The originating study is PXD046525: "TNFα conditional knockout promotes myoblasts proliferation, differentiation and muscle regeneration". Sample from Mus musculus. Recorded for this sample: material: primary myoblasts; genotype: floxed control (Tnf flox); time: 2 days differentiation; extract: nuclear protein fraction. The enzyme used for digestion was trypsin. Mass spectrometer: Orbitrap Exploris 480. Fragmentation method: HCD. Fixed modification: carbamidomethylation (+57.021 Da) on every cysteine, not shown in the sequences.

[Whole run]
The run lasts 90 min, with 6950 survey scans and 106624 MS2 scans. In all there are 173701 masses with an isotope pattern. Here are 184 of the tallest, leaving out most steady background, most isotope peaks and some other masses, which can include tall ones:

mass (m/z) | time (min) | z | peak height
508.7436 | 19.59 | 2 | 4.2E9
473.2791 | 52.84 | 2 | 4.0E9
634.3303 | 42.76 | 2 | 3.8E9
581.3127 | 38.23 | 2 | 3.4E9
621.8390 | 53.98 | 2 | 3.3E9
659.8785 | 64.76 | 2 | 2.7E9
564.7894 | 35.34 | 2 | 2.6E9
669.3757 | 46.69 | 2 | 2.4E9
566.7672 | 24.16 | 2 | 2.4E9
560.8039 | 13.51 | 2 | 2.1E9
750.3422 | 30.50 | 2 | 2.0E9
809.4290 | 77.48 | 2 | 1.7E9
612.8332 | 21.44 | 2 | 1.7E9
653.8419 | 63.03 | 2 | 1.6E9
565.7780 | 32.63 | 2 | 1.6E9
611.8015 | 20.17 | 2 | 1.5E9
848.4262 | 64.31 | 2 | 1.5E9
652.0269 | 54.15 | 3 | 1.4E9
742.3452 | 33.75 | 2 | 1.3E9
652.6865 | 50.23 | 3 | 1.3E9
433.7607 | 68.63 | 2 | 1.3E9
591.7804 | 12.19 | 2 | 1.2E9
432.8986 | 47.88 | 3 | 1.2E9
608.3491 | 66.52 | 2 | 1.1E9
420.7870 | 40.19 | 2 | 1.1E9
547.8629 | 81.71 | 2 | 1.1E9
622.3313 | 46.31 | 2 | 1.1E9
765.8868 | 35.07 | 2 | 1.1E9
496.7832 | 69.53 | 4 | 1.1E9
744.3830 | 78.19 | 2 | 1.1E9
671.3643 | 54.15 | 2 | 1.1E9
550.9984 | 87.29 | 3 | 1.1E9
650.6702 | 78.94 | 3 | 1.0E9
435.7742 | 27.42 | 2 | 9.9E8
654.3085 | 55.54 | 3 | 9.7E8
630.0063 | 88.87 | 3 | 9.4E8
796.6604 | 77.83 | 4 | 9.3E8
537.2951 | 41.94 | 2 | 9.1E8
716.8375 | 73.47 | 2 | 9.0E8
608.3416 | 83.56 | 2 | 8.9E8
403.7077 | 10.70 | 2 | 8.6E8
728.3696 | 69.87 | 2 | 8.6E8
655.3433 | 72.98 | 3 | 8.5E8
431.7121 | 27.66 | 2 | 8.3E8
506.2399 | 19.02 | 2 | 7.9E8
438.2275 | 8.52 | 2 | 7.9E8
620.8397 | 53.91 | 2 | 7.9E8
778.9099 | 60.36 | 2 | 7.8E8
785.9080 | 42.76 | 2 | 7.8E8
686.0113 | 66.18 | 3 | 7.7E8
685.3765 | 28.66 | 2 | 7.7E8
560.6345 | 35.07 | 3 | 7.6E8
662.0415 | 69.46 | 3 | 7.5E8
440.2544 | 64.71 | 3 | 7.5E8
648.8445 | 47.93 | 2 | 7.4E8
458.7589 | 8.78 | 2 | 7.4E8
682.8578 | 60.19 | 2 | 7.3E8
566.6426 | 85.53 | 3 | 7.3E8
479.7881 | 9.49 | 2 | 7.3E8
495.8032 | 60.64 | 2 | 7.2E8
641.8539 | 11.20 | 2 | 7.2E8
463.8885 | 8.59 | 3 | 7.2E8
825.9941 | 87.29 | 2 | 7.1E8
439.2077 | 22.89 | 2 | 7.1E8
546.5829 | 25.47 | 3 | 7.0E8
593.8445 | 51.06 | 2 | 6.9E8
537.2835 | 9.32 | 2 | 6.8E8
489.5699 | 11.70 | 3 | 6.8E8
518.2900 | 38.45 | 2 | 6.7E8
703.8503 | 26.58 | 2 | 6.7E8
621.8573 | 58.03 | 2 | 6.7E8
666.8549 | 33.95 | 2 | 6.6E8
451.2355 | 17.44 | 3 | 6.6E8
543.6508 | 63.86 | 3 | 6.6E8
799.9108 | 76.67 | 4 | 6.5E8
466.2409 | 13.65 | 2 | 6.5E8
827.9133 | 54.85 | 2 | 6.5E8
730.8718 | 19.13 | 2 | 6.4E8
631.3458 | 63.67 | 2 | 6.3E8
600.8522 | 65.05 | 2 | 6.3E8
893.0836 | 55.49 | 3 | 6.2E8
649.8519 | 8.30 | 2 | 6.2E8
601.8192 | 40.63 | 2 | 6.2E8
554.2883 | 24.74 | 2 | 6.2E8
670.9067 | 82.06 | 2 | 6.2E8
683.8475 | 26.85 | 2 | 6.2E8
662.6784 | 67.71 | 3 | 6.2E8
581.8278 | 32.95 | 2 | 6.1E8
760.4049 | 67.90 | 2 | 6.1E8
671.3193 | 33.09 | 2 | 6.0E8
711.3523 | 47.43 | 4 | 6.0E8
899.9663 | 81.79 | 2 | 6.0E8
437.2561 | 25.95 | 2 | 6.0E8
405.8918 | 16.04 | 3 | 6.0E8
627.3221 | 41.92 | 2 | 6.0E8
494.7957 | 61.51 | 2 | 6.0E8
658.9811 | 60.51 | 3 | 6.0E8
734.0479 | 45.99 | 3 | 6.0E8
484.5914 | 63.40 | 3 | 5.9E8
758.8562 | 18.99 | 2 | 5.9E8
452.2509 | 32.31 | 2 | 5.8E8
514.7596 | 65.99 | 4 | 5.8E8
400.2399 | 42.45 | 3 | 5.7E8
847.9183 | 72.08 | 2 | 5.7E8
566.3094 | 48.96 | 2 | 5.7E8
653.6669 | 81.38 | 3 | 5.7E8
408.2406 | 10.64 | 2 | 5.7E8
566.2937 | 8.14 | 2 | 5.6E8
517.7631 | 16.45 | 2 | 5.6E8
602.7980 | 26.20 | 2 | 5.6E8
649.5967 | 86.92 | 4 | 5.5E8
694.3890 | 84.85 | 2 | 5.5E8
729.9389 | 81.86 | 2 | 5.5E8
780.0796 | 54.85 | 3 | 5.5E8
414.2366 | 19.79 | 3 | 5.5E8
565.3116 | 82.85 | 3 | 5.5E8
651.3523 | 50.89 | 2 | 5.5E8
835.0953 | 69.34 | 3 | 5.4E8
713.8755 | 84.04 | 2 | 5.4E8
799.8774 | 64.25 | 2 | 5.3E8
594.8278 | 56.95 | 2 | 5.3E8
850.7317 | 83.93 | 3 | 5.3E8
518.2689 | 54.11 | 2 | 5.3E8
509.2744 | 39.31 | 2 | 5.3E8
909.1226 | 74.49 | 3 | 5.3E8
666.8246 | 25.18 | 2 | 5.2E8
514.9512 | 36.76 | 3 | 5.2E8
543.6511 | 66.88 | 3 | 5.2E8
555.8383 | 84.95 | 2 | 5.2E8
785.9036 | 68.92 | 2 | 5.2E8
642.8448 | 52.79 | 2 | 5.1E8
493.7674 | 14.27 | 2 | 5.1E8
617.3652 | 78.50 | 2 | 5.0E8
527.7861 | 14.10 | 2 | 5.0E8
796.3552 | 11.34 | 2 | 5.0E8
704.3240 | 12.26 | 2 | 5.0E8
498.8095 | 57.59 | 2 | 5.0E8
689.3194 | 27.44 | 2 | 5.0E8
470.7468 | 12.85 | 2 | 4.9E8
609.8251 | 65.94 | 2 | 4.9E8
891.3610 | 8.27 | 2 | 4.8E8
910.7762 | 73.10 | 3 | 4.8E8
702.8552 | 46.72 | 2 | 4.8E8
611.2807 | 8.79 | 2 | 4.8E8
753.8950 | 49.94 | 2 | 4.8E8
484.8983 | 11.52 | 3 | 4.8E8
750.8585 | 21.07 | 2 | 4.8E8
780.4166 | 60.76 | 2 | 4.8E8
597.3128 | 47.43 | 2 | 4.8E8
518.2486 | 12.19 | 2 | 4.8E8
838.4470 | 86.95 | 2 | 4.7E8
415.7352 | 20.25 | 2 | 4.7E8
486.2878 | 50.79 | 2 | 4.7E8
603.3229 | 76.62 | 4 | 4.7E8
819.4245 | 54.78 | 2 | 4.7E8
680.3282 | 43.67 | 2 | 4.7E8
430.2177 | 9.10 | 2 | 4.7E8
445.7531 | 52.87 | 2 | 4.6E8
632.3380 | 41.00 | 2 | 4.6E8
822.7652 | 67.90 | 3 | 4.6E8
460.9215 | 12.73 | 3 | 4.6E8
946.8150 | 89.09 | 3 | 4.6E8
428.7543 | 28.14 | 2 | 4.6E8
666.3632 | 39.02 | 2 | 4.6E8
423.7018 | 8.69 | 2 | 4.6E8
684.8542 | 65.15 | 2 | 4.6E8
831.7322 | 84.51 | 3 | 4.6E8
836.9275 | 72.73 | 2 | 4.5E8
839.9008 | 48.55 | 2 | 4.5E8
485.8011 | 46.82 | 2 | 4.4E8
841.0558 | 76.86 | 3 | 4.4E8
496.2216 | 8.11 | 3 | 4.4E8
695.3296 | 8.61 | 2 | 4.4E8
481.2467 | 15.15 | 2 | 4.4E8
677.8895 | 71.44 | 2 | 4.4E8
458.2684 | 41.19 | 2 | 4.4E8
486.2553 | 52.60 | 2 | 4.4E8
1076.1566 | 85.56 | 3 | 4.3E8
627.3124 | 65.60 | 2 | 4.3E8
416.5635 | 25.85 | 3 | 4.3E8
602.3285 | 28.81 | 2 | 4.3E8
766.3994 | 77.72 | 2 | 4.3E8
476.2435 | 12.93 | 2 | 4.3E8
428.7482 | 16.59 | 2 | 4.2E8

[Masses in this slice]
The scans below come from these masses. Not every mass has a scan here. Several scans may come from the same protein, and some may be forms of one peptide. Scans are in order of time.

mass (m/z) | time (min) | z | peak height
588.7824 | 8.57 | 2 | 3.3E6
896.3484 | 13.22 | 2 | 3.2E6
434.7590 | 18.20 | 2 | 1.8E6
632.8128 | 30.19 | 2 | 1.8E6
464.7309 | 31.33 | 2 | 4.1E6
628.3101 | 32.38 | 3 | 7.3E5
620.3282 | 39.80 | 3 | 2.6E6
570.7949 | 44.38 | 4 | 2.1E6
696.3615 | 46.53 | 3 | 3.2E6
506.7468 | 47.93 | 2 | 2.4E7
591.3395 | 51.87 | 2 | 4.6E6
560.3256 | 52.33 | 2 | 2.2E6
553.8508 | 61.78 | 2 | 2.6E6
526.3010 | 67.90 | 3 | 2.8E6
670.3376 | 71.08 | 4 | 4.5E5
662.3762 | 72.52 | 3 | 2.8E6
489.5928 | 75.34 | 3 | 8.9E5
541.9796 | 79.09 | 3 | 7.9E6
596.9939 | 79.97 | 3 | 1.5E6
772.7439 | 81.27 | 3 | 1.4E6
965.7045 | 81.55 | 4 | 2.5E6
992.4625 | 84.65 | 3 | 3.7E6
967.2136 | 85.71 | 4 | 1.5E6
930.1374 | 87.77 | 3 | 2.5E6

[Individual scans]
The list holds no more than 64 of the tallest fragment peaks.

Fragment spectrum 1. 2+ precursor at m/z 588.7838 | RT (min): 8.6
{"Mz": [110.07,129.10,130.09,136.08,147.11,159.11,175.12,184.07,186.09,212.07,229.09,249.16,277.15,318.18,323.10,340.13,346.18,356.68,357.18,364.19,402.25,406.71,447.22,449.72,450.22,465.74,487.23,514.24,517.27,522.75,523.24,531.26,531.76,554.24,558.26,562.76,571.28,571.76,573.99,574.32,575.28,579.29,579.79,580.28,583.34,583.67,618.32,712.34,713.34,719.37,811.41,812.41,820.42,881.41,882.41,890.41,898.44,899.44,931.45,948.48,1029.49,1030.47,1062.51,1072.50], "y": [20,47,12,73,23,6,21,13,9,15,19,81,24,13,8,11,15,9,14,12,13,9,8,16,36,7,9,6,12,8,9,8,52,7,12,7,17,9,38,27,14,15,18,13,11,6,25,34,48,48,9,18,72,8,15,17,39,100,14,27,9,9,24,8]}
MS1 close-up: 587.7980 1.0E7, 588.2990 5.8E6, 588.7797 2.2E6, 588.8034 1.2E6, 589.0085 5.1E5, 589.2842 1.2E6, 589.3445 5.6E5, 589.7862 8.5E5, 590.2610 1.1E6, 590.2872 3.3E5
Peaks accounted for: {"175.12": "y1", "212.07": "b2-NH3", "229.09": "b2", "340.13": "b3-NH3", "402.25": "y3", "465.74": "y8-H2O^2", "517.27": "y4", "522.75": "y9-H2O^2", "523.24": "y9-NH3^2", "531.76": "y9^2", "618.32": "y5", "719.37": "y6", "820.42": "y7", "931.45": "y8-NH3", "948.48": "y8", "1062.51": "y9"}
Rank 1: NNQTTTDNLR
Estimated confidence: 99%
Likely co-fragmented peptide: LYSVHQEGNK (2+, m/z 587.80): y1 147.11, b2 277.15, y3 318.18, b3 364.19, y4 447.22, y5 575.28, y6 712.34, y7 811.41, y8 898.44

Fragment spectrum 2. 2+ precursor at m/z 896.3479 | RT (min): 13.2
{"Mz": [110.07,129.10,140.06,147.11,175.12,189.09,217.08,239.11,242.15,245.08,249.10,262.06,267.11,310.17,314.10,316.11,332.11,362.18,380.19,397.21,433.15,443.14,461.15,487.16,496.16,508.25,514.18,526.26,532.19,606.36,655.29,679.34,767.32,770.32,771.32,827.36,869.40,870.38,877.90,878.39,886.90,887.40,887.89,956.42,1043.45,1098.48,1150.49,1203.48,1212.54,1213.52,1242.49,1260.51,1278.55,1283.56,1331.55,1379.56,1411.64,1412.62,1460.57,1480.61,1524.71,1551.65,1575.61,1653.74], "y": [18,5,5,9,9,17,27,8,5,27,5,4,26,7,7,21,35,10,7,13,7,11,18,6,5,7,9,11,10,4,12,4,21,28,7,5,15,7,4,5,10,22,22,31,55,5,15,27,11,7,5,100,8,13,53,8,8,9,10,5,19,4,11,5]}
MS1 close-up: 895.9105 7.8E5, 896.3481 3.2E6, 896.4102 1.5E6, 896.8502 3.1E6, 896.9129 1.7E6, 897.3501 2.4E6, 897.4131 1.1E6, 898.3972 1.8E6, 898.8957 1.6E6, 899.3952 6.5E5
Peaks accounted for: {"129.10": "y1-H2O", "147.11": "y1", "189.09": "a2", "217.08": "b2", "245.08": "int. ED", "310.17": "y2", "314.10": "b3-H2O", "316.11": "int. DEA", "332.11": "b3", "397.21": "y3", "443.14": "b4-H2O", "461.15": "b4", "508.25": "y4-H2O", "514.18": "b5-H2O", "526.26": "y4", "532.19": "b5", "655.29": "y5", "770.32": "y6", "869.40": "y7", "956.42": "y8", "1043.45": "y9", "1203.48": "y10", "1242.49": "y11-H2O", "1260.51": "y11", "1331.55": "y12", "1460.57": "y13", "1575.61": "y14"}
Rank 1: SEDEAGCSSVDEESYK
Estimated confidence: 99%

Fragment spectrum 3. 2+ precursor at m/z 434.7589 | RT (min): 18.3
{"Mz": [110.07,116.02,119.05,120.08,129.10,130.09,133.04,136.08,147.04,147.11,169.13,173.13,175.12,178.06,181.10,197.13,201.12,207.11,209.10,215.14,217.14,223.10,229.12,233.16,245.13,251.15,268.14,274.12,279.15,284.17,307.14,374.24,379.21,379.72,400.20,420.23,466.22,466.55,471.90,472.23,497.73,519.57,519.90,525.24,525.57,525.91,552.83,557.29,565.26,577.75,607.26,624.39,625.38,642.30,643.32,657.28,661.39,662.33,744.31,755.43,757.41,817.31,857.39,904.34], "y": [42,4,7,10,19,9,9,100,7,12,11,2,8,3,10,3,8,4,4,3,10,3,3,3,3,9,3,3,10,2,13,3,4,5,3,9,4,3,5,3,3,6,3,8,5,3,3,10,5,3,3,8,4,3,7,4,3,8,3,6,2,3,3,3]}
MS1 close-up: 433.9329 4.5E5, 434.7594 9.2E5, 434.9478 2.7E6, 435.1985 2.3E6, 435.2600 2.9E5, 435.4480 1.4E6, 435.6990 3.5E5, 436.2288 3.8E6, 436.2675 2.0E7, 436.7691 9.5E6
Peaks accounted for: {"110.07": "immonium H", "129.10": "y1-H2O", "130.09": "y1-NH3", "147.11": "y1", "217.14": "a2", "245.13": "b2", "374.24": "y3", "624.39": "y5", "755.43": "y6"}
Rank 1: LMLHVQK
Estimated confidence: 85%
Next best: MLLNLHK (prob. 10%)
The evidence is split between these peptides.

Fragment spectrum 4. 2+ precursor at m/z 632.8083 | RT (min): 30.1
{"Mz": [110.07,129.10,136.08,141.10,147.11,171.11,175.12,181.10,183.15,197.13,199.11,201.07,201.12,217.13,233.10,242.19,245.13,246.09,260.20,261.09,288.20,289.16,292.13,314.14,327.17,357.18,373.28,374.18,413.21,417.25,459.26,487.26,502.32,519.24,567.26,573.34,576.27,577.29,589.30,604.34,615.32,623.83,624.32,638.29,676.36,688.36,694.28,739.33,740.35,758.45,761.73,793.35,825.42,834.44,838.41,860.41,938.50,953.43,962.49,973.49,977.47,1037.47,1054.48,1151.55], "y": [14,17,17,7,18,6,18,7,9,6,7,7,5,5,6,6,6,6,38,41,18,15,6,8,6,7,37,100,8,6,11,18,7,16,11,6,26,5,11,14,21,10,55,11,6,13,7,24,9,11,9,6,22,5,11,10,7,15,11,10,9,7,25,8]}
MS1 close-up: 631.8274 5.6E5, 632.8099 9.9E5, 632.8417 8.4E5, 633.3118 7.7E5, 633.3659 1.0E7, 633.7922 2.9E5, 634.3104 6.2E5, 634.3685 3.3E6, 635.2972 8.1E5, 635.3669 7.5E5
Peaks accounted for: {"136.08": "immonium Y", "175.12": "y1", "183.15": "a2", "289.16": "y2", "314.14": "int. PTD", "519.24": "y9-NH3^2", "567.26": "y4", "576.27": "y10^2", "638.29": "y5", "739.33": "y6", "838.41": "y7", "953.43": "y8", "1054.48": "y9", "1151.55": "y10"}
Rank 1: LPTDVTAYDNR
Estimated confidence: 90%

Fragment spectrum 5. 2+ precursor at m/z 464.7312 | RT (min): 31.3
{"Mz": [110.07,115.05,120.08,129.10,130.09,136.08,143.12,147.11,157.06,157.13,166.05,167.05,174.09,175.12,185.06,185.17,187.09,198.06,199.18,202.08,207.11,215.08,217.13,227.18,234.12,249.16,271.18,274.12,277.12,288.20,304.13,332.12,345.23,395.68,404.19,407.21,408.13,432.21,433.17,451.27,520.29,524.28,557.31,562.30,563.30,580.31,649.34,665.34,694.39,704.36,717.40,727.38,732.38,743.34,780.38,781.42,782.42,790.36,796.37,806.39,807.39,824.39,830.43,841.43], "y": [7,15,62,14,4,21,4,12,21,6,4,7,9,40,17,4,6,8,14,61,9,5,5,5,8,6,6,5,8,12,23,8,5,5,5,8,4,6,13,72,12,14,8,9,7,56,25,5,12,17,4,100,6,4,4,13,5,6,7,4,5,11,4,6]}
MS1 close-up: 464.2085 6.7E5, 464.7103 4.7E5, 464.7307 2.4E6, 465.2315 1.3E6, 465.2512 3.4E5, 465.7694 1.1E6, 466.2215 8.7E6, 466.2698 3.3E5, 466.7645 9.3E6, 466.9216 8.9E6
Peaks accounted for: {"120.08": "immonium F", "136.08": "immonium Y", "174.09": "a2", "175.12": "y1", "185.06": "b2-NH3", "202.08": "b2", "271.18": "y2-NH3", "277.12": "int. FE", "288.20": "y2", "332.12": "b3-NH3", "451.27": "y3", "562.30": "y4-H2O", "580.31": "y4", "727.38": "y5", "824.39": "y6-NH3", "841.43": "y6"}
Rank 1: SNFEYLR
Estimated confidence: 99%

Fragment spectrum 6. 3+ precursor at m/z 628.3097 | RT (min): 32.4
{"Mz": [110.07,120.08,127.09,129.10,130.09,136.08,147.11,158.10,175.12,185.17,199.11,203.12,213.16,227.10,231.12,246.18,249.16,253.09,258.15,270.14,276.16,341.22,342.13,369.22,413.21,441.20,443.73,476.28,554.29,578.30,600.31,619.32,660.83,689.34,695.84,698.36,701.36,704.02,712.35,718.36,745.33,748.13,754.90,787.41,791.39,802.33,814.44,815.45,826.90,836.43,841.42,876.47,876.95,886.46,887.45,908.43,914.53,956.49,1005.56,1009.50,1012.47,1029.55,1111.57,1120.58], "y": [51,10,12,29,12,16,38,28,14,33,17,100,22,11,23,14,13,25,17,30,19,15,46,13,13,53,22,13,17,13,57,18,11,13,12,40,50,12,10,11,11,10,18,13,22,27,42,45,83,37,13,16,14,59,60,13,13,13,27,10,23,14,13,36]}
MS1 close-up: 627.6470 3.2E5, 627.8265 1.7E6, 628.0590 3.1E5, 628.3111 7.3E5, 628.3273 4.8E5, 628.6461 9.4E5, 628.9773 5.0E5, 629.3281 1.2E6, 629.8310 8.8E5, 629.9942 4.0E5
Peaks accounted for: {"110.07": "immonium H", "120.08": "immonium F", "129.10": "y1-H2O", "130.09": "y1-NH3", "147.11": "y1", "203.12": "a2", "231.12": "b2", "258.15": "y2-H2O", "276.16": "y2", "476.28": "y4", "660.83": "y11^2", "791.39": "y13^2", "826.90": "y14^2", "956.49": "y8"}
Rank 1: MVAFNNHIDHEVTVEK
Estimated confidence: 90%

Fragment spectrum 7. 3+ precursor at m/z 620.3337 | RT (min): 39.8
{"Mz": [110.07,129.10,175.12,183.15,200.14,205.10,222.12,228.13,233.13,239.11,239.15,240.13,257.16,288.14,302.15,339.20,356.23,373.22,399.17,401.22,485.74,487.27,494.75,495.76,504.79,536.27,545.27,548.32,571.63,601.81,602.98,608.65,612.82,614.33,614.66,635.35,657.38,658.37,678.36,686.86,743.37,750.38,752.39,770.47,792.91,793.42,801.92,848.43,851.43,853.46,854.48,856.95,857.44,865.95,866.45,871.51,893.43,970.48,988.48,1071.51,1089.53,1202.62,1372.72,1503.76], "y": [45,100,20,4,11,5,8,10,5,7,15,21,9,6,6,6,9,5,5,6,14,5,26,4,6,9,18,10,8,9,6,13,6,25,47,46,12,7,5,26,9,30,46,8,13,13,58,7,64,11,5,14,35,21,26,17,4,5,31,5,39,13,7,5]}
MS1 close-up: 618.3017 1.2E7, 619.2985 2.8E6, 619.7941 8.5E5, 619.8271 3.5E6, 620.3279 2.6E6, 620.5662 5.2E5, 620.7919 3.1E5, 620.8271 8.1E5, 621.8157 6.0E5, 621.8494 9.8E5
Peaks accounted for: {"110.07": "immonium H", "175.12": "y1", "200.14": "int. QV-CO", "228.13": "int. QV", "239.11": "int. TH", "239.15": "b2-H2O", "240.13": "b2-NH3", "257.16": "b2", "288.14": "int. VMG", "302.15": "int. MGL", "339.20": "b3-NH3", "356.23": "b3", "401.22": "int. VMGL", "485.74": "y8-H2O^2", "487.27": "b4", "494.75": "y8^2", "504.79": "b9^2", "536.27": "y9-H2O^2", "545.27": "y9^2", "548.32": "y4", "601.81": "y10^2", "612.82": "b11^2", "614.33": "precursor-H2O^3", "614.66": "precursor-NH3^3", "635.35": "y5", "657.38": "b6", "686.86": "y12^2", "743.37": "y13-H2O^2", "750.38": "y6", "752.39": "y13^2", "770.47": "b7", "792.91": "y14-H2O^2", "793.42": "y14-H2O^2+i", "801.92": "y14^2", "851.43": "y7", "854.48": "b8-NH3", "856.95": "y15-H2O^2", "857.44": "y15-NH3^2", "865.95": "y15^2", "866.45": "y15^2+i", "871.51": "b8", "970.48": "y8-H2O", "988.48": "y8", "1089.53": "y9", "1202.62": "y10", "1372.72": "y12", "1503.76": "y13"}
Rank 1: KQVMGLITHTDSPYIR
Estimated confidence: 99%

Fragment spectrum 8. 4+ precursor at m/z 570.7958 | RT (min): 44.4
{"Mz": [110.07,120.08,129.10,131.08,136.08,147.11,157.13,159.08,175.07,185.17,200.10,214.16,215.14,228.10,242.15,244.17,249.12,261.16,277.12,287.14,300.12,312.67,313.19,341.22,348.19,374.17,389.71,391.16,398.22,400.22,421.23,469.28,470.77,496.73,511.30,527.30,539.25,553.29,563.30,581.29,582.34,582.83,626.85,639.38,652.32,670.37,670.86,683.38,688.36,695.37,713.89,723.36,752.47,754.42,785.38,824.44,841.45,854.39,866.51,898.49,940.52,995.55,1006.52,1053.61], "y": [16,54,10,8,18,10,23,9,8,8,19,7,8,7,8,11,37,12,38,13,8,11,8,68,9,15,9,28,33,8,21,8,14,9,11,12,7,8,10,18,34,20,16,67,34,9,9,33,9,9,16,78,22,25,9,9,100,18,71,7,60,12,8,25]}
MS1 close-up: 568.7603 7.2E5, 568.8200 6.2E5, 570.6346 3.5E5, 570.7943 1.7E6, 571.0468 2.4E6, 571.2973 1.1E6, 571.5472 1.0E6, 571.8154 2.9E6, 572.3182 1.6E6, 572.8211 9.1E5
Peaks accounted for: {"110.07": "immonium H", "129.10": "y1-H2O", "131.08": "y2^2", "147.11": "y1", "157.13": "a2", "159.08": "int. SA", "175.07": "int. SS", "200.10": "int. AQ", "214.16": "int. LQ-CO", "242.15": "int. LQ", "261.16": "y2", "287.14": "int. SAQ", "313.19": "b3", "341.22": "int. QIV", "374.17": "int. SSAQ", "398.22": "y3", "400.22": "int. SAQI", "421.23": "y8^2", "470.77": "y9^2", "511.30": "y4", "527.30": "y10^2", "553.29": "a5", "581.29": "b5", "582.34": "y5", "582.83": "y11-NH3^2", "626.85": "y12^2", "652.32": "b6", "670.37": "y13^2", "683.38": "y6", "695.37": "a7", "713.89": "y14^2", "723.36": "b7", "754.42": "y7", "841.45": "y8", "854.39": "b8", "940.52": "y9", "1053.61": "y10"}
Rank 1: ALQHMAAMSSAQIVSATAIHNK
Estimated confidence: 99%

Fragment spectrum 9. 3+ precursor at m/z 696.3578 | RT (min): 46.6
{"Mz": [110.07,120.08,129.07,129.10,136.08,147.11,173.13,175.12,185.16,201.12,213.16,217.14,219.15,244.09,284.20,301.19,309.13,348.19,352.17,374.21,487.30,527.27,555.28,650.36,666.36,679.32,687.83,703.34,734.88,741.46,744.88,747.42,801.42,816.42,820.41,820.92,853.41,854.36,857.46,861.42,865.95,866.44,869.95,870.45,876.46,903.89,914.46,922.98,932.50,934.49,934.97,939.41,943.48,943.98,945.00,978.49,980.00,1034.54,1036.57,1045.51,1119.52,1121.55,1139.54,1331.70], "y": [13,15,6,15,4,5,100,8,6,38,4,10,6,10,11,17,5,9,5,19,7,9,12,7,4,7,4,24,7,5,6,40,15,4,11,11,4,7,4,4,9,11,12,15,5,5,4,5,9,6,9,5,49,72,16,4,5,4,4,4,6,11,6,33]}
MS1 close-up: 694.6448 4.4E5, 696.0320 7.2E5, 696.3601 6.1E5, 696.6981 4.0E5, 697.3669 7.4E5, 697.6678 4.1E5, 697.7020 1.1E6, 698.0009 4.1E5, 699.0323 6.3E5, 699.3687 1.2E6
Peaks accounted for: {"110.07": "immonium H", "120.08": "immonium F", "136.08": "immonium Y", "173.13": "a2", "175.12": "y1", "201.12": "b2", "348.19": "b3", "374.21": "y3", "487.30": "y4", "527.27": "b10^2", "650.36": "y5", "666.36": "y12^2", "734.88": "y13^2", "747.42": "y6", "820.92": "y15^2", "853.41": "b8", "861.42": "y16-H2O^2", "870.45": "y16^2", "876.46": "y7", "934.97": "y17-H2O^2", "943.98": "y17^2", "1034.54": "y9", "1121.55": "y10", "1331.70": "y12"}
Rank 1: TVFVGN(deam)HPISGTEPYIAQR
Estimated confidence: 90%

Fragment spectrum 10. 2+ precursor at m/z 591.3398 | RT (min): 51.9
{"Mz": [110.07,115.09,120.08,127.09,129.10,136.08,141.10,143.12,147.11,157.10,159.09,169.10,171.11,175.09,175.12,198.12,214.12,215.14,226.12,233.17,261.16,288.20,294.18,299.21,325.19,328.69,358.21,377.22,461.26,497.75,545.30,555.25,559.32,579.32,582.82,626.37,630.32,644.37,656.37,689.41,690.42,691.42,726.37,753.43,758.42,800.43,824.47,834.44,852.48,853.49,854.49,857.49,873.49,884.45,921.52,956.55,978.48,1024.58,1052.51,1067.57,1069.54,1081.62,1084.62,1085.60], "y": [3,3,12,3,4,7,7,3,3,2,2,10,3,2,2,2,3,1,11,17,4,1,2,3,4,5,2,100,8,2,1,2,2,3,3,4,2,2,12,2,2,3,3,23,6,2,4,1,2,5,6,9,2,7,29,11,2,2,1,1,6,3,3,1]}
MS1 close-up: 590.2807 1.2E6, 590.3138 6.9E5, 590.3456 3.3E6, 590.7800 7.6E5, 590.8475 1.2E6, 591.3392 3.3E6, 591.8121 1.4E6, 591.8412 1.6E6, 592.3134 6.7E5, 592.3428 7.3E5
Peaks accounted for: {"120.08": "immonium F", "141.10": "int. PA-CO", "169.10": "int. PA", "175.12": "y1", "233.17": "a2", "261.16": "b2", "288.20": "y2", "328.69": "y6^2", "358.21": "b3", "377.22": "y7^2", "461.26": "y9^2", "559.32": "y5", "579.32": "int. PPSSPL", "656.37": "y6", "753.43": "y7", "824.47": "y8", "921.52": "y9"}
Rank 1: FIPAPPSSPLR
Estimated confidence: 99%

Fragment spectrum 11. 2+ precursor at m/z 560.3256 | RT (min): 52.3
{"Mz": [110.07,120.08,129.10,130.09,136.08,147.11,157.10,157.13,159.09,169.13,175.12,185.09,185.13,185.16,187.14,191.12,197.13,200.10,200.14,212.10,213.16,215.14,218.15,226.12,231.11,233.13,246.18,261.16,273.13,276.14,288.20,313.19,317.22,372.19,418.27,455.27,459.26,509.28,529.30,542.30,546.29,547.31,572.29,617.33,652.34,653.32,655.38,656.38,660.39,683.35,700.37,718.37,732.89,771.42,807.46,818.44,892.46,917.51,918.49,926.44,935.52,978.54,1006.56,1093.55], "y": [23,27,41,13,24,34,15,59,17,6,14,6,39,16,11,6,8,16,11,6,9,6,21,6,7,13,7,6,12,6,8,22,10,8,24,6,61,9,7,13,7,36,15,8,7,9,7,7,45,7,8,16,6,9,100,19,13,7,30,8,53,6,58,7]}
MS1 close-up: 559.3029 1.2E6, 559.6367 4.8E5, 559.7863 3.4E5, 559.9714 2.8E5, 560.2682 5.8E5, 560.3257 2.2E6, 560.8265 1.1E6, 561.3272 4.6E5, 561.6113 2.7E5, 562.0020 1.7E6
Peaks accounted for: {"120.08": "immonium F", "129.10": "y1-H2O", "130.09": "y1-NH3", "147.11": "y1", "157.13": "a2", "185.13": "b2", "200.10": "int. AQ", "200.14": "y2-H2O", "218.15": "y2", "261.16": "int. FL", "276.14": "int. QF", "313.19": "b3", "317.22": "y3", "418.27": "y4", "459.26": "y8-H2O^2", "529.30": "y5-H2O", "547.31": "y5", "660.39": "y6", "807.46": "y7", "917.51": "y8-H2O", "918.49": "y8-NH3", "935.52": "y8", "1006.56": "y9"}
Rank 1: IAQFLETVAK
Estimated confidence: 99%

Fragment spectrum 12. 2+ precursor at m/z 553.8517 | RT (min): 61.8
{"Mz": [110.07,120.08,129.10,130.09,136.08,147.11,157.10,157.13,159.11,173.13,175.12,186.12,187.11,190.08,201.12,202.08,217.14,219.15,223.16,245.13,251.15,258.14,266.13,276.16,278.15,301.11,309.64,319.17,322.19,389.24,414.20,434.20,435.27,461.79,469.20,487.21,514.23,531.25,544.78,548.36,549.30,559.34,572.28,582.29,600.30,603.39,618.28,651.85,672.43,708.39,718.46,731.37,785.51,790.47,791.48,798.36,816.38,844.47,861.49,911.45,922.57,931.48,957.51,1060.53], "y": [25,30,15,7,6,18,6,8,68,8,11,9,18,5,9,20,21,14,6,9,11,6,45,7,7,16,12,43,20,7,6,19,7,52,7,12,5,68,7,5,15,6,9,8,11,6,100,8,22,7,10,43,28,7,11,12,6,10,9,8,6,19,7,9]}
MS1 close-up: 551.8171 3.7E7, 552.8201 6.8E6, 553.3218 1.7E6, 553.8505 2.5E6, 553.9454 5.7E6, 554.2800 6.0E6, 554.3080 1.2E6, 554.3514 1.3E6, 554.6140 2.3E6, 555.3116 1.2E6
Peaks accounted for: {"110.07": "immonium H", "129.10": "y1-H2O", "130.09": "y1-NH3", "147.11": "y1", "157.13": "a2", "258.14": "y2-H2O", "276.16": "y2", "322.19": "b3", "389.24": "y3", "435.27": "b4", "461.79": "y8^2", "548.36": "b5", "559.34": "y5", "672.43": "y6", "718.46": "b7", "785.51": "y7", "922.57": "y8"}
Rank 1: ALHLLAVLEK
Estimated confidence: 99%

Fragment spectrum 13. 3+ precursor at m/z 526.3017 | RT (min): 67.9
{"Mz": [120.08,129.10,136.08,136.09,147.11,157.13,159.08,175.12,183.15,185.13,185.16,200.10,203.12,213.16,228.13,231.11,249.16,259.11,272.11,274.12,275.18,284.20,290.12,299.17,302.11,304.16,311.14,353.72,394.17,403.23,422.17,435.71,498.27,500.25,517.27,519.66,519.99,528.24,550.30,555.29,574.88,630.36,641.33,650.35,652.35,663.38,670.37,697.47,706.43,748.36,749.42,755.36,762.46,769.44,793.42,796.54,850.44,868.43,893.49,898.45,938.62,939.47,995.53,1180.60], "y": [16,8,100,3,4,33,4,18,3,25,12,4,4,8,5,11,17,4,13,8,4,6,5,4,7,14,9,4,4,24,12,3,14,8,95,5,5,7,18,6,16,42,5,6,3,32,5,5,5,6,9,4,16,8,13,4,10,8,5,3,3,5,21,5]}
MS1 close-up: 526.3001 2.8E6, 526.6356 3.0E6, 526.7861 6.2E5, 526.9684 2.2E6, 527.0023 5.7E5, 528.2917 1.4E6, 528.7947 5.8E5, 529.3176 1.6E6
Peaks accounted for: {"129.10": "y1-H2O", "147.11": "y1", "157.13": "a2", "185.13": "b2", "284.20": "b3", "498.27": "y8^2", "555.29": "y9^2", "652.35": "y5-H2O", "670.37": "y5", "769.44": "y6", "995.53": "y8", "1180.60": "y10"}
Rank 1: ALVLANPEVSLWHK
Estimated confidence: 99%

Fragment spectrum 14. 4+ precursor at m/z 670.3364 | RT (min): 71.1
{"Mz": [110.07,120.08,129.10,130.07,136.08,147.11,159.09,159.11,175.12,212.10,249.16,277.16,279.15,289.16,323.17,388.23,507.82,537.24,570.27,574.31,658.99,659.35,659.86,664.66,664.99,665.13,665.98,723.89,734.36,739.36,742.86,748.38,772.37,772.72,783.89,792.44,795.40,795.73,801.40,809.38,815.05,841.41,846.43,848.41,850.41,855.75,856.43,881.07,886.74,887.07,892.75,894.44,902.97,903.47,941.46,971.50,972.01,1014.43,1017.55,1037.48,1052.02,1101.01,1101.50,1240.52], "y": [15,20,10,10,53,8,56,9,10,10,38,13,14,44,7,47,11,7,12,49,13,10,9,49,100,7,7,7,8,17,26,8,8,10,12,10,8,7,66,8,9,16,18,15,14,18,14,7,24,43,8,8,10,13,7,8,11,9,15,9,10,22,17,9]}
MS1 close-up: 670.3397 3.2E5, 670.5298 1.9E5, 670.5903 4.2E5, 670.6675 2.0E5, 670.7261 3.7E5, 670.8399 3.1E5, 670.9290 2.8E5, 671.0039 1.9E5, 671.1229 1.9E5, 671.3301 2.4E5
Peaks accounted for: {"110.07": "immonium H", "120.08": "immonium F", "136.08": "immonium Y", "175.12": "y1", "249.16": "a2", "277.16": "b2", "507.82": "y9^2", "723.89": "y13^2", "739.36": "y19^3", "801.40": "y21^3", "846.43": "y15^2", "855.75": "y22^3", "902.97": "y16^2", "903.47": "y16^2+i", "971.50": "y17^2", "972.01": "y17^2+i"}
Rank 1: LYSVNCHLNMETSDFLGGLRPVR
Estimated confidence: 99%

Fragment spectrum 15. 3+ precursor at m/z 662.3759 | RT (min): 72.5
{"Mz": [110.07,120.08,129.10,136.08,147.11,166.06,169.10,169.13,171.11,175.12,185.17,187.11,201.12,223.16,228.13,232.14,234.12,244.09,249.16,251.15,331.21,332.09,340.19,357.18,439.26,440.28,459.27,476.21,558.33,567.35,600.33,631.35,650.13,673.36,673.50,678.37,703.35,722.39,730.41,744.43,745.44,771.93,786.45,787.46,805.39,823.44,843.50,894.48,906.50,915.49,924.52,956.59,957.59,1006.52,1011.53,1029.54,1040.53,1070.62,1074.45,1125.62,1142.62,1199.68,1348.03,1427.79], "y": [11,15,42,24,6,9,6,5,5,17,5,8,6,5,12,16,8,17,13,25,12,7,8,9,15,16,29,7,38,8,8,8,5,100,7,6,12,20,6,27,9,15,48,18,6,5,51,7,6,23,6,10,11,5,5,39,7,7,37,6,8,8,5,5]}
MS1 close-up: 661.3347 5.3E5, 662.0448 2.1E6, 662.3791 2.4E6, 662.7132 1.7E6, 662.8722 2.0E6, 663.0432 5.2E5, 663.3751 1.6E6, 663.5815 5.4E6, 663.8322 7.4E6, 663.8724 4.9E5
Peaks accounted for: {"136.08": "immonium Y", "175.12": "y1", "228.13": "int. IN", "232.14": "y2", "244.09": "int. NE", "249.16": "a2", "331.21": "y3", "340.19": "int. PEI", "357.18": "int. INE", "439.26": "int. PEIV", "459.27": "y4", "558.33": "y5", "600.33": "b10^2", "631.35": "b5", "673.36": "y6", "744.43": "b6", "786.45": "y7", "843.50": "b7", "915.49": "y8", "956.59": "b8", "957.59": "b8+i", "1011.53": "y9-H2O", "1029.54": "y9", "1070.62": "b9", "1142.62": "y10", "1199.68": "b10", "1427.79": "b12"}
Rank 1: LYKPEIVINELDVQVGR
Estimated confidence: 99%

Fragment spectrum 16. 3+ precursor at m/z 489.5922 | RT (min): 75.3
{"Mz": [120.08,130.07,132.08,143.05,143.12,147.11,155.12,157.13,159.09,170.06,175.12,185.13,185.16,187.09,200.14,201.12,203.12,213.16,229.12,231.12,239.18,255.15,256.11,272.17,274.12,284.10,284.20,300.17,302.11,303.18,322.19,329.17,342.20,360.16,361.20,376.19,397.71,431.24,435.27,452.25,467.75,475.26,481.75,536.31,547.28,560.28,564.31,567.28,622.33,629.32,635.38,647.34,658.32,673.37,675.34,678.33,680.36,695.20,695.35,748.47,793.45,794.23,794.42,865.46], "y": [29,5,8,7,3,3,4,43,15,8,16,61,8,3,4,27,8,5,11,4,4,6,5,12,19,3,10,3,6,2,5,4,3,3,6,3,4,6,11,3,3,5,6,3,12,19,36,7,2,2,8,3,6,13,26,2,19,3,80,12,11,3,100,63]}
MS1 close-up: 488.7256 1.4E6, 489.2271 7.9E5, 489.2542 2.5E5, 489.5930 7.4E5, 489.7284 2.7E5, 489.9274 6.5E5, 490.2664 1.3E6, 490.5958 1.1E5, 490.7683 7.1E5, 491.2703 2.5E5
Peaks accounted for: {"120.08": "immonium F", "175.12": "y1", "213.16": "b2", "303.18": "y2", "342.20": "b3", "376.19": "int. VEF", "431.24": "y3", "560.28": "y4", "647.34": "b6", "673.37": "y5"}
Rank 1: LVEFSAFLEQQR
Estimated confidence: 99%

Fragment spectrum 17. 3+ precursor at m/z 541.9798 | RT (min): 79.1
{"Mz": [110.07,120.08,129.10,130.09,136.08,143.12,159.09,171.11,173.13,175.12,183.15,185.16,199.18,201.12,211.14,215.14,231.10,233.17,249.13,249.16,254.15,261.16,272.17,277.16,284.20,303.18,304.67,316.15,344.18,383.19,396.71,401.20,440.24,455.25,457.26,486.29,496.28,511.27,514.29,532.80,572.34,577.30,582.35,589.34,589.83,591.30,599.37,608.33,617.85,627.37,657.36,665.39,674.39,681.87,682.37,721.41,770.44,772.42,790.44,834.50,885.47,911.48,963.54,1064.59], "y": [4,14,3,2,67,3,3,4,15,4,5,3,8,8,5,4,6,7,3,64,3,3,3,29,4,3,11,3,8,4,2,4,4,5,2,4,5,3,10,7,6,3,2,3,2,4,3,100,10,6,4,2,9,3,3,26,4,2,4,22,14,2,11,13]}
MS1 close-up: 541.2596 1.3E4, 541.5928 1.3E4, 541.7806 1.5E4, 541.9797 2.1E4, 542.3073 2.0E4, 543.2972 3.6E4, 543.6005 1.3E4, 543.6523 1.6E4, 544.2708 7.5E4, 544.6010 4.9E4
Peaks accounted for: {"110.07": "immonium H", "136.08": "immonium Y", "143.12": "int. LG-CO", "171.11": "int. LG", "175.12": "y1", "183.15": "int. LP-CO", "211.14": "int. LP", "215.14": "int. LT", "231.10": "int. TE", "249.16": "a2", "277.16": "b2", "284.20": "int. LLG", "303.18": "y2", "304.67": "y5^2", "344.18": "int. LTE", "401.20": "int. GLTE", "440.24": "y3", "511.27": "y4", "532.80": "y9^2", "589.34": "y10^2", "591.30": "y5-NH3", "608.33": "y5", "617.85": "y11^2", "665.39": "y12-H2O^2", "674.39": "y12^2", "721.41": "y6", "772.42": "b7-H2O", "790.44": "b7", "834.50": "y7", "963.54": "y8", "1064.59": "y9"}
Rank 1: YLLGLTELLPAHQR
Estimated confidence: 99%

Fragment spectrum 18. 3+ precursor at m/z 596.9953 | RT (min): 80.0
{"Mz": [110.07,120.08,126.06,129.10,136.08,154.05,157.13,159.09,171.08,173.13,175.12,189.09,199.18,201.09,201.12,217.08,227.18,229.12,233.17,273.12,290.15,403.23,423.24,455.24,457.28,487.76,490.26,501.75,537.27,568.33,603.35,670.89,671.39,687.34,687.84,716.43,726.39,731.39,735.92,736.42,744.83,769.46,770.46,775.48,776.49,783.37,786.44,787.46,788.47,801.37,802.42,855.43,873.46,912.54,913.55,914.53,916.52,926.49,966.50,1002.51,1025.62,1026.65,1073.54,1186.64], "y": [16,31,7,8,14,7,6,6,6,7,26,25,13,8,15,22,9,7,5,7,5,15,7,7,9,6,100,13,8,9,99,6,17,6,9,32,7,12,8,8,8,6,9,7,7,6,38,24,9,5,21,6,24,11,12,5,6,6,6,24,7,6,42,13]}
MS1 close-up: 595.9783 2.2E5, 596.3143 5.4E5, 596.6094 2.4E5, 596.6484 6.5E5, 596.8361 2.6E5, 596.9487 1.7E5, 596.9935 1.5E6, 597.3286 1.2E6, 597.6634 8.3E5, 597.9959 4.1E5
Peaks accounted for: {"110.07": "immonium H", "120.08": "immonium F", "136.08": "immonium Y", "173.13": "int. IS-CO", "175.12": "y1", "199.18": "int. LI-CO", "201.09": "int. AE", "201.12": "int. IS", "227.18": "int. LI", "229.12": "int. LD", "233.17": "a2", "273.12": "y2-NH3", "290.15": "y2", "403.23": "y3", "455.24": "b4", "490.26": "y4", "501.75": "b9^2", "537.27": "b10^2", "568.33": "b5", "603.35": "y5", "716.43": "y6", "731.39": "b6", "769.46": "y7-H2O", "787.46": "y7", "802.42": "b7", "873.46": "b8", "916.52": "y8", "1002.51": "b9", "1073.54": "b10", "1186.64": "b11"}
Rank 1: FLGHLYAAEALISLDR
Estimated confidence: 99%

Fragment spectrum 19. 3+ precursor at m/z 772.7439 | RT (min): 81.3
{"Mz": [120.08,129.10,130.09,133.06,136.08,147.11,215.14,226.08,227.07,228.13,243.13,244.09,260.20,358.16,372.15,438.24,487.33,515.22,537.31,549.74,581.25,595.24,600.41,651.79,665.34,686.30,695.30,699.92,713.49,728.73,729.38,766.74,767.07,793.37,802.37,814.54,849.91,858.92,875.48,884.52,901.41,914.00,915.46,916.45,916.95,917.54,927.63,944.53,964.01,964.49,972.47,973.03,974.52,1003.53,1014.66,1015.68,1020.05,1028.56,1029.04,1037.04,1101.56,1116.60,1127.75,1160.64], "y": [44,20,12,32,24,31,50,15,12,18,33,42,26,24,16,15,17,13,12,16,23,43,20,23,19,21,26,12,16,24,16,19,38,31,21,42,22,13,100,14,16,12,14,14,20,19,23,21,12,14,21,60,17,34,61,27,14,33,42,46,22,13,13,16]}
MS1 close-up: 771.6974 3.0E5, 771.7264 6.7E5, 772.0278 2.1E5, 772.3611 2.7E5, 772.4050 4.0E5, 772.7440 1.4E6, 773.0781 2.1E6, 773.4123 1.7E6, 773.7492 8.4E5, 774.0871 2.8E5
Peaks accounted for: {"129.10": "y1-H2O", "130.09": "y1-NH3", "147.11": "y1", "215.14": "int. LT", "226.08": "b2-H2O", "227.07": "b2-NH3", "228.13": "int. LN", "244.09": "b2", "260.20": "y2", "372.15": "b3", "487.33": "y4", "515.22": "b9^2", "595.24": "b10^2", "600.41": "y5", "651.79": "b11^2", "686.30": "b12-H2O^2", "695.30": "b12^2", "713.49": "y6", "766.74": "precursor-H2O^3", "767.07": "precursor-NH3^3", "793.37": "b14-H2O^2", "802.37": "b14^2", "814.54": "y7", "849.91": "b15-H2O^2", "858.92": "b15^2", "901.41": "b8", "915.46": "b16^2", "927.63": "y8", "944.53": "y16^2", "972.47": "b17^2", "973.03": "y17^2", "1014.66": "y9", "1028.56": "y18-NH3^2", "1127.75": "y10"}
Rank 1: DQQGPHTHQCLSLTLLNLLK
Estimated confidence: 99%

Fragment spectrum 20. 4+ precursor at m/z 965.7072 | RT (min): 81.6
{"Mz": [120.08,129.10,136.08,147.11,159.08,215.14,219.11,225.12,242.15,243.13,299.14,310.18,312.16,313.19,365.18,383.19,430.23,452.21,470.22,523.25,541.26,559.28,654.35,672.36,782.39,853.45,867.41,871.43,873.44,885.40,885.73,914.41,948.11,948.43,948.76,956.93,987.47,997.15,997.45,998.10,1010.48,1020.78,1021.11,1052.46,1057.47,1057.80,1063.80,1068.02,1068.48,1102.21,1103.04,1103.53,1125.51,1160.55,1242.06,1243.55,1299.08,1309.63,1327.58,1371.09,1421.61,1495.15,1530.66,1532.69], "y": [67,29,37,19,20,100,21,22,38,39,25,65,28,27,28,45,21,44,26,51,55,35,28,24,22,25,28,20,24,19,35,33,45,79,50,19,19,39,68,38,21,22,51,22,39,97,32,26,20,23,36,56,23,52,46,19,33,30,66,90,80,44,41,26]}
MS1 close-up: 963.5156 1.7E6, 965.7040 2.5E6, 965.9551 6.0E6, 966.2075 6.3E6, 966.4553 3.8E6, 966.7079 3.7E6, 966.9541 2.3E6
Peaks accounted for: {"120.08": "immonium F", "129.10": "y1-H2O", "136.08": "immonium Y", "147.11": "y1", "159.08": "int. SA", "215.14": "a2", "219.11": "int. AF", "225.12": "b2-H2O", "242.15": "int. LQ", "243.13": "b2", "310.18": "y2", "312.16": "b3-H2O", "383.19": "b4-H2O", "470.22": "b5-H2O", "541.26": "b6-H2O", "559.28": "b6", "654.35": "b7-H2O", "672.36": "b7", "782.39": "b8-H2O", "853.45": "b9-H2O", "871.43": "b9", "885.40": "y22^3", "885.73": "y22^3+i", "914.41": "y23^3", "948.11": "y24^3", "987.47": "y16^2", "1010.48": "y8", "1020.78": "y26^3", "1021.11": "y26^3+i", "1103.04": "y18^2", "1160.55": "y19^2", "1242.06": "y20^2", "1299.08": "y21^2", "1327.58": "y22^2", "1371.09": "y23^2", "1421.61": "y24^2", "1495.15": "y25^2", "1530.66": "y26^2"}
Rank 1: ELSASALQAFTSGNYDACLQHLACLQDINKDDYK
Estimated confidence: 90%

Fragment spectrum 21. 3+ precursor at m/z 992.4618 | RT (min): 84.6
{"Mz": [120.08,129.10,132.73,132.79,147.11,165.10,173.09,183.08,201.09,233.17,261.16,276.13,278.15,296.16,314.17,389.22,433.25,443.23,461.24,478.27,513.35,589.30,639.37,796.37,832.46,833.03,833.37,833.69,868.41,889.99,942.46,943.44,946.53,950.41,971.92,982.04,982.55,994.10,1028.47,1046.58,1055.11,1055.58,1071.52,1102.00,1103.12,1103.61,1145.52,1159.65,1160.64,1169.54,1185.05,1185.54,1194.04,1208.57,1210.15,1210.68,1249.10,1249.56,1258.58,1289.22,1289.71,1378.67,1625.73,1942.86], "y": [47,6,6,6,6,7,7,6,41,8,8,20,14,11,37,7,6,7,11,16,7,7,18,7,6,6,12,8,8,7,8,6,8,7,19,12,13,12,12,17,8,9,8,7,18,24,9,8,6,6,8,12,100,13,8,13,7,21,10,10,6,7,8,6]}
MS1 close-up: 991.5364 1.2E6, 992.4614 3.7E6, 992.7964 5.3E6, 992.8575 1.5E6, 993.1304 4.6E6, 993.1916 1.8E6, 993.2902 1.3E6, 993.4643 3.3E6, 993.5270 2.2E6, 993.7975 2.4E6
Peaks accounted for: none
Rank 1: no peptide assigned

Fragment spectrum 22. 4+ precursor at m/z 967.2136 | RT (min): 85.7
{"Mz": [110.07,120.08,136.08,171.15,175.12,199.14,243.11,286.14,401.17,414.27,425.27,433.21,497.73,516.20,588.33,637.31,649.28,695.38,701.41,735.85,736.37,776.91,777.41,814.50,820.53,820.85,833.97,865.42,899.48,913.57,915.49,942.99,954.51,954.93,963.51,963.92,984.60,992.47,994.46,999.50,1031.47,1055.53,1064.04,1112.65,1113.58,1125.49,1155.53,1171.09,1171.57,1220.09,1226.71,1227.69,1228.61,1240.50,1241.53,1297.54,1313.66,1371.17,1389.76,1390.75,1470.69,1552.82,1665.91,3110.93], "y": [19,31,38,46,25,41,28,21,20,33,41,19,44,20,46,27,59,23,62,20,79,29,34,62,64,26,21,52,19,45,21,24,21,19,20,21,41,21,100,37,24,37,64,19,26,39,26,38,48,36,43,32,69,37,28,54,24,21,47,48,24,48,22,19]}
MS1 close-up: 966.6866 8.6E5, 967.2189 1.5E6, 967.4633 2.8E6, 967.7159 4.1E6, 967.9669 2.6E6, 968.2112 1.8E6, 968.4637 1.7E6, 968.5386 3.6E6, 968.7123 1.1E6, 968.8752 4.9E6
Peaks accounted for: {"110.07": "immonium H", "136.08": "immonium Y", "175.12": "y1", "243.11": "b2", "286.14": "int. DGL", "401.17": "int. DGLD", "425.27": "y3", "433.21": "b8^2", "497.73": "b9^2", "588.33": "y4", "637.31": "b6", "649.28": "b12^2", "695.38": "y11^2", "701.41": "y5", "736.37": "b7", "776.91": "y12^2", "777.41": "y12^2+i", "814.50": "y6", "820.85": "b15^2", "865.42": "b8", "913.57": "y7", "984.60": "y8", "994.46": "b9", "999.50": "y16^2", "1055.53": "y17-NH3^2", "1064.04": "y17^2", "1112.65": "y9", "1113.58": "y18^2", "1125.49": "b10", "1171.09": "y19^2", "1220.09": "y20-NH3^2", "1226.71": "y10", "1228.61": "y20^2", "1297.54": "b12", "1313.66": "y22^2", "1371.17": "y23^2", "1389.76": "y11", "1552.82": "y12", "1665.91": "y13"}
Rank 1: NQVHSAVEEMDGLDDVENSMLYYNQAVILYHLR
Estimated confidence: 99%

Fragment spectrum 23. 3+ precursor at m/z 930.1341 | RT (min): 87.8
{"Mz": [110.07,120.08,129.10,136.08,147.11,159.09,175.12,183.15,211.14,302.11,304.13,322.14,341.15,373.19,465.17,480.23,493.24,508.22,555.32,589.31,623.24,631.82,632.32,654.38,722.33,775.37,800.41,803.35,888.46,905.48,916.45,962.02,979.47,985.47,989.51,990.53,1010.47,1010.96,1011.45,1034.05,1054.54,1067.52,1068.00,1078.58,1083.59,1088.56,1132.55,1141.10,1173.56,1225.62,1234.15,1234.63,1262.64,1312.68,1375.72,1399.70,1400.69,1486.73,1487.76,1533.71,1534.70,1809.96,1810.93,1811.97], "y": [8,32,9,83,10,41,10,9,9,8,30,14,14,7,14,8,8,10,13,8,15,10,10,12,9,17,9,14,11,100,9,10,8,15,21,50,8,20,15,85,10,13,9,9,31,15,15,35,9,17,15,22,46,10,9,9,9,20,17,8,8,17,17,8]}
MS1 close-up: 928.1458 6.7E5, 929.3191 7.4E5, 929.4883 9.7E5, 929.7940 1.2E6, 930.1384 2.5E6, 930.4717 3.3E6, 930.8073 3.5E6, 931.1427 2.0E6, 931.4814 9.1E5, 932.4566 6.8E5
Peaks accounted for: {"110.07": "immonium H", "136.08": "immonium Y", "159.09": "immonium W", "175.12": "y1", "183.15": "int. LP-CO", "211.14": "int. LP", "302.11": "int. WD", "304.13": "b3-H2O", "322.14": "b3", "465.17": "int. YWD", "480.23": "a4", "508.22": "b4", "589.31": "y4", "623.24": "b5", "775.37": "y6", "800.41": "y14^2", "888.46": "y7", "905.48": "y16^2", "962.02": "y17^2", "989.51": "y8", "990.53": "y18^2", "1034.05": "y19^2", "1083.59": "y20^2", "1088.56": "y9", "1141.10": "y21^2", "1225.62": "y10", "1234.15": "y22^2", "1312.68": "y11", "1399.70": "y12", "1486.73": "y13", "1809.96": "y16"}
Rank 1: ASYWDVSGLPLLSSSHVTLGEWVER
Estimated confidence: 99%

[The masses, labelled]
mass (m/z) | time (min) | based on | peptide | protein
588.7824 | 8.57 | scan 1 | NNQTTTDNLR | Cnot10
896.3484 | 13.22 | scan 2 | SEDEAGCSSVDEESYK | Rsrc2
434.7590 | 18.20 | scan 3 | LMLHVQK | Mdn1
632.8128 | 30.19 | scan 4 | LPTDVTAYDNR | Nudcd1
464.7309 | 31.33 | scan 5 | SNFEYLR | Cnot10
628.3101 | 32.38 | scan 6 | MVAFNNHIDHEVTVEK | Mdn1
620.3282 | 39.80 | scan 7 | KQVMGLITHTDSPYIR | Prpf38b
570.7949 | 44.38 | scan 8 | ALQHMAAMSSAQIVSATAIHNK | Tead1
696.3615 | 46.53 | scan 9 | TVFVGN(deam)HPISGTEPYIAQR | Atp11c
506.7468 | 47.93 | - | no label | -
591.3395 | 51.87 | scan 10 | FIPAPPSSPLR | Cnot10
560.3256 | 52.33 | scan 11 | IAQFLETVAK | Mdn1
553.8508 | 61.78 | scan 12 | ALHLLAVLEK | Cnot10
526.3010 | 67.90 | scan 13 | ALVLANPEVSLWHK | Mdn1
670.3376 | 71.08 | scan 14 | LYSVNCHLNMETSDFLGGLRPVR | Mdn1
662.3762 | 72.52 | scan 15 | LYKPEIVINELDVQVGR | Mdn1
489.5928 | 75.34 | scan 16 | LVEFSAFLEQQR | Tead1
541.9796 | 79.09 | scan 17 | YLLGLTELLPAHQR | Mdn1
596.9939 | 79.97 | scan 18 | FLGHLYAAEALISLDR | Cnot10
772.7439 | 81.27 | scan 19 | DQQGPHTHQCLSLTLLNLLK | Usp30
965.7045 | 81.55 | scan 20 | ELSASALQAFTSGNYDACLQHLACLQDINKDDYK | Cnot10
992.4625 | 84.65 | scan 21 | no label | -
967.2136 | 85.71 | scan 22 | NQVHSAVEEMDGLDDVENSMLYYNQAVILYHLR | Cnot10
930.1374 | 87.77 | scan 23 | ASYWDVSGLPLLSSSHVTLGEWVER | Mdn1

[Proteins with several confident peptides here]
- Scans 1, 5, 10, 12, 18, 20 and 22: 7 peptides of CCR4-NOT transcription complex subunit 10 (Cnot10, Q8BH15). These scans cover residues 29-62, 75-84, 92-124, 168-177, 257-263, 514-524 and 571-586 of its 744 residues.
- Scans 3, 6, 11, 13, 14, 15, 17 and 23: 8 peptides of Midasin (Mdn1, A2ANY6). These scans cover residues 234-247, 611-627, 764-770, 1407-1429, 1915-1930, 3072-3096, 3134-3147 and 5456-5465 of its 5589 residues.
- Scans 8 and 16: 2 peptides of Transcriptional enhancer factor TEF-1 (Tead1, P30051). These scans cover residues 118-139 and 218-229 of its 426 residues.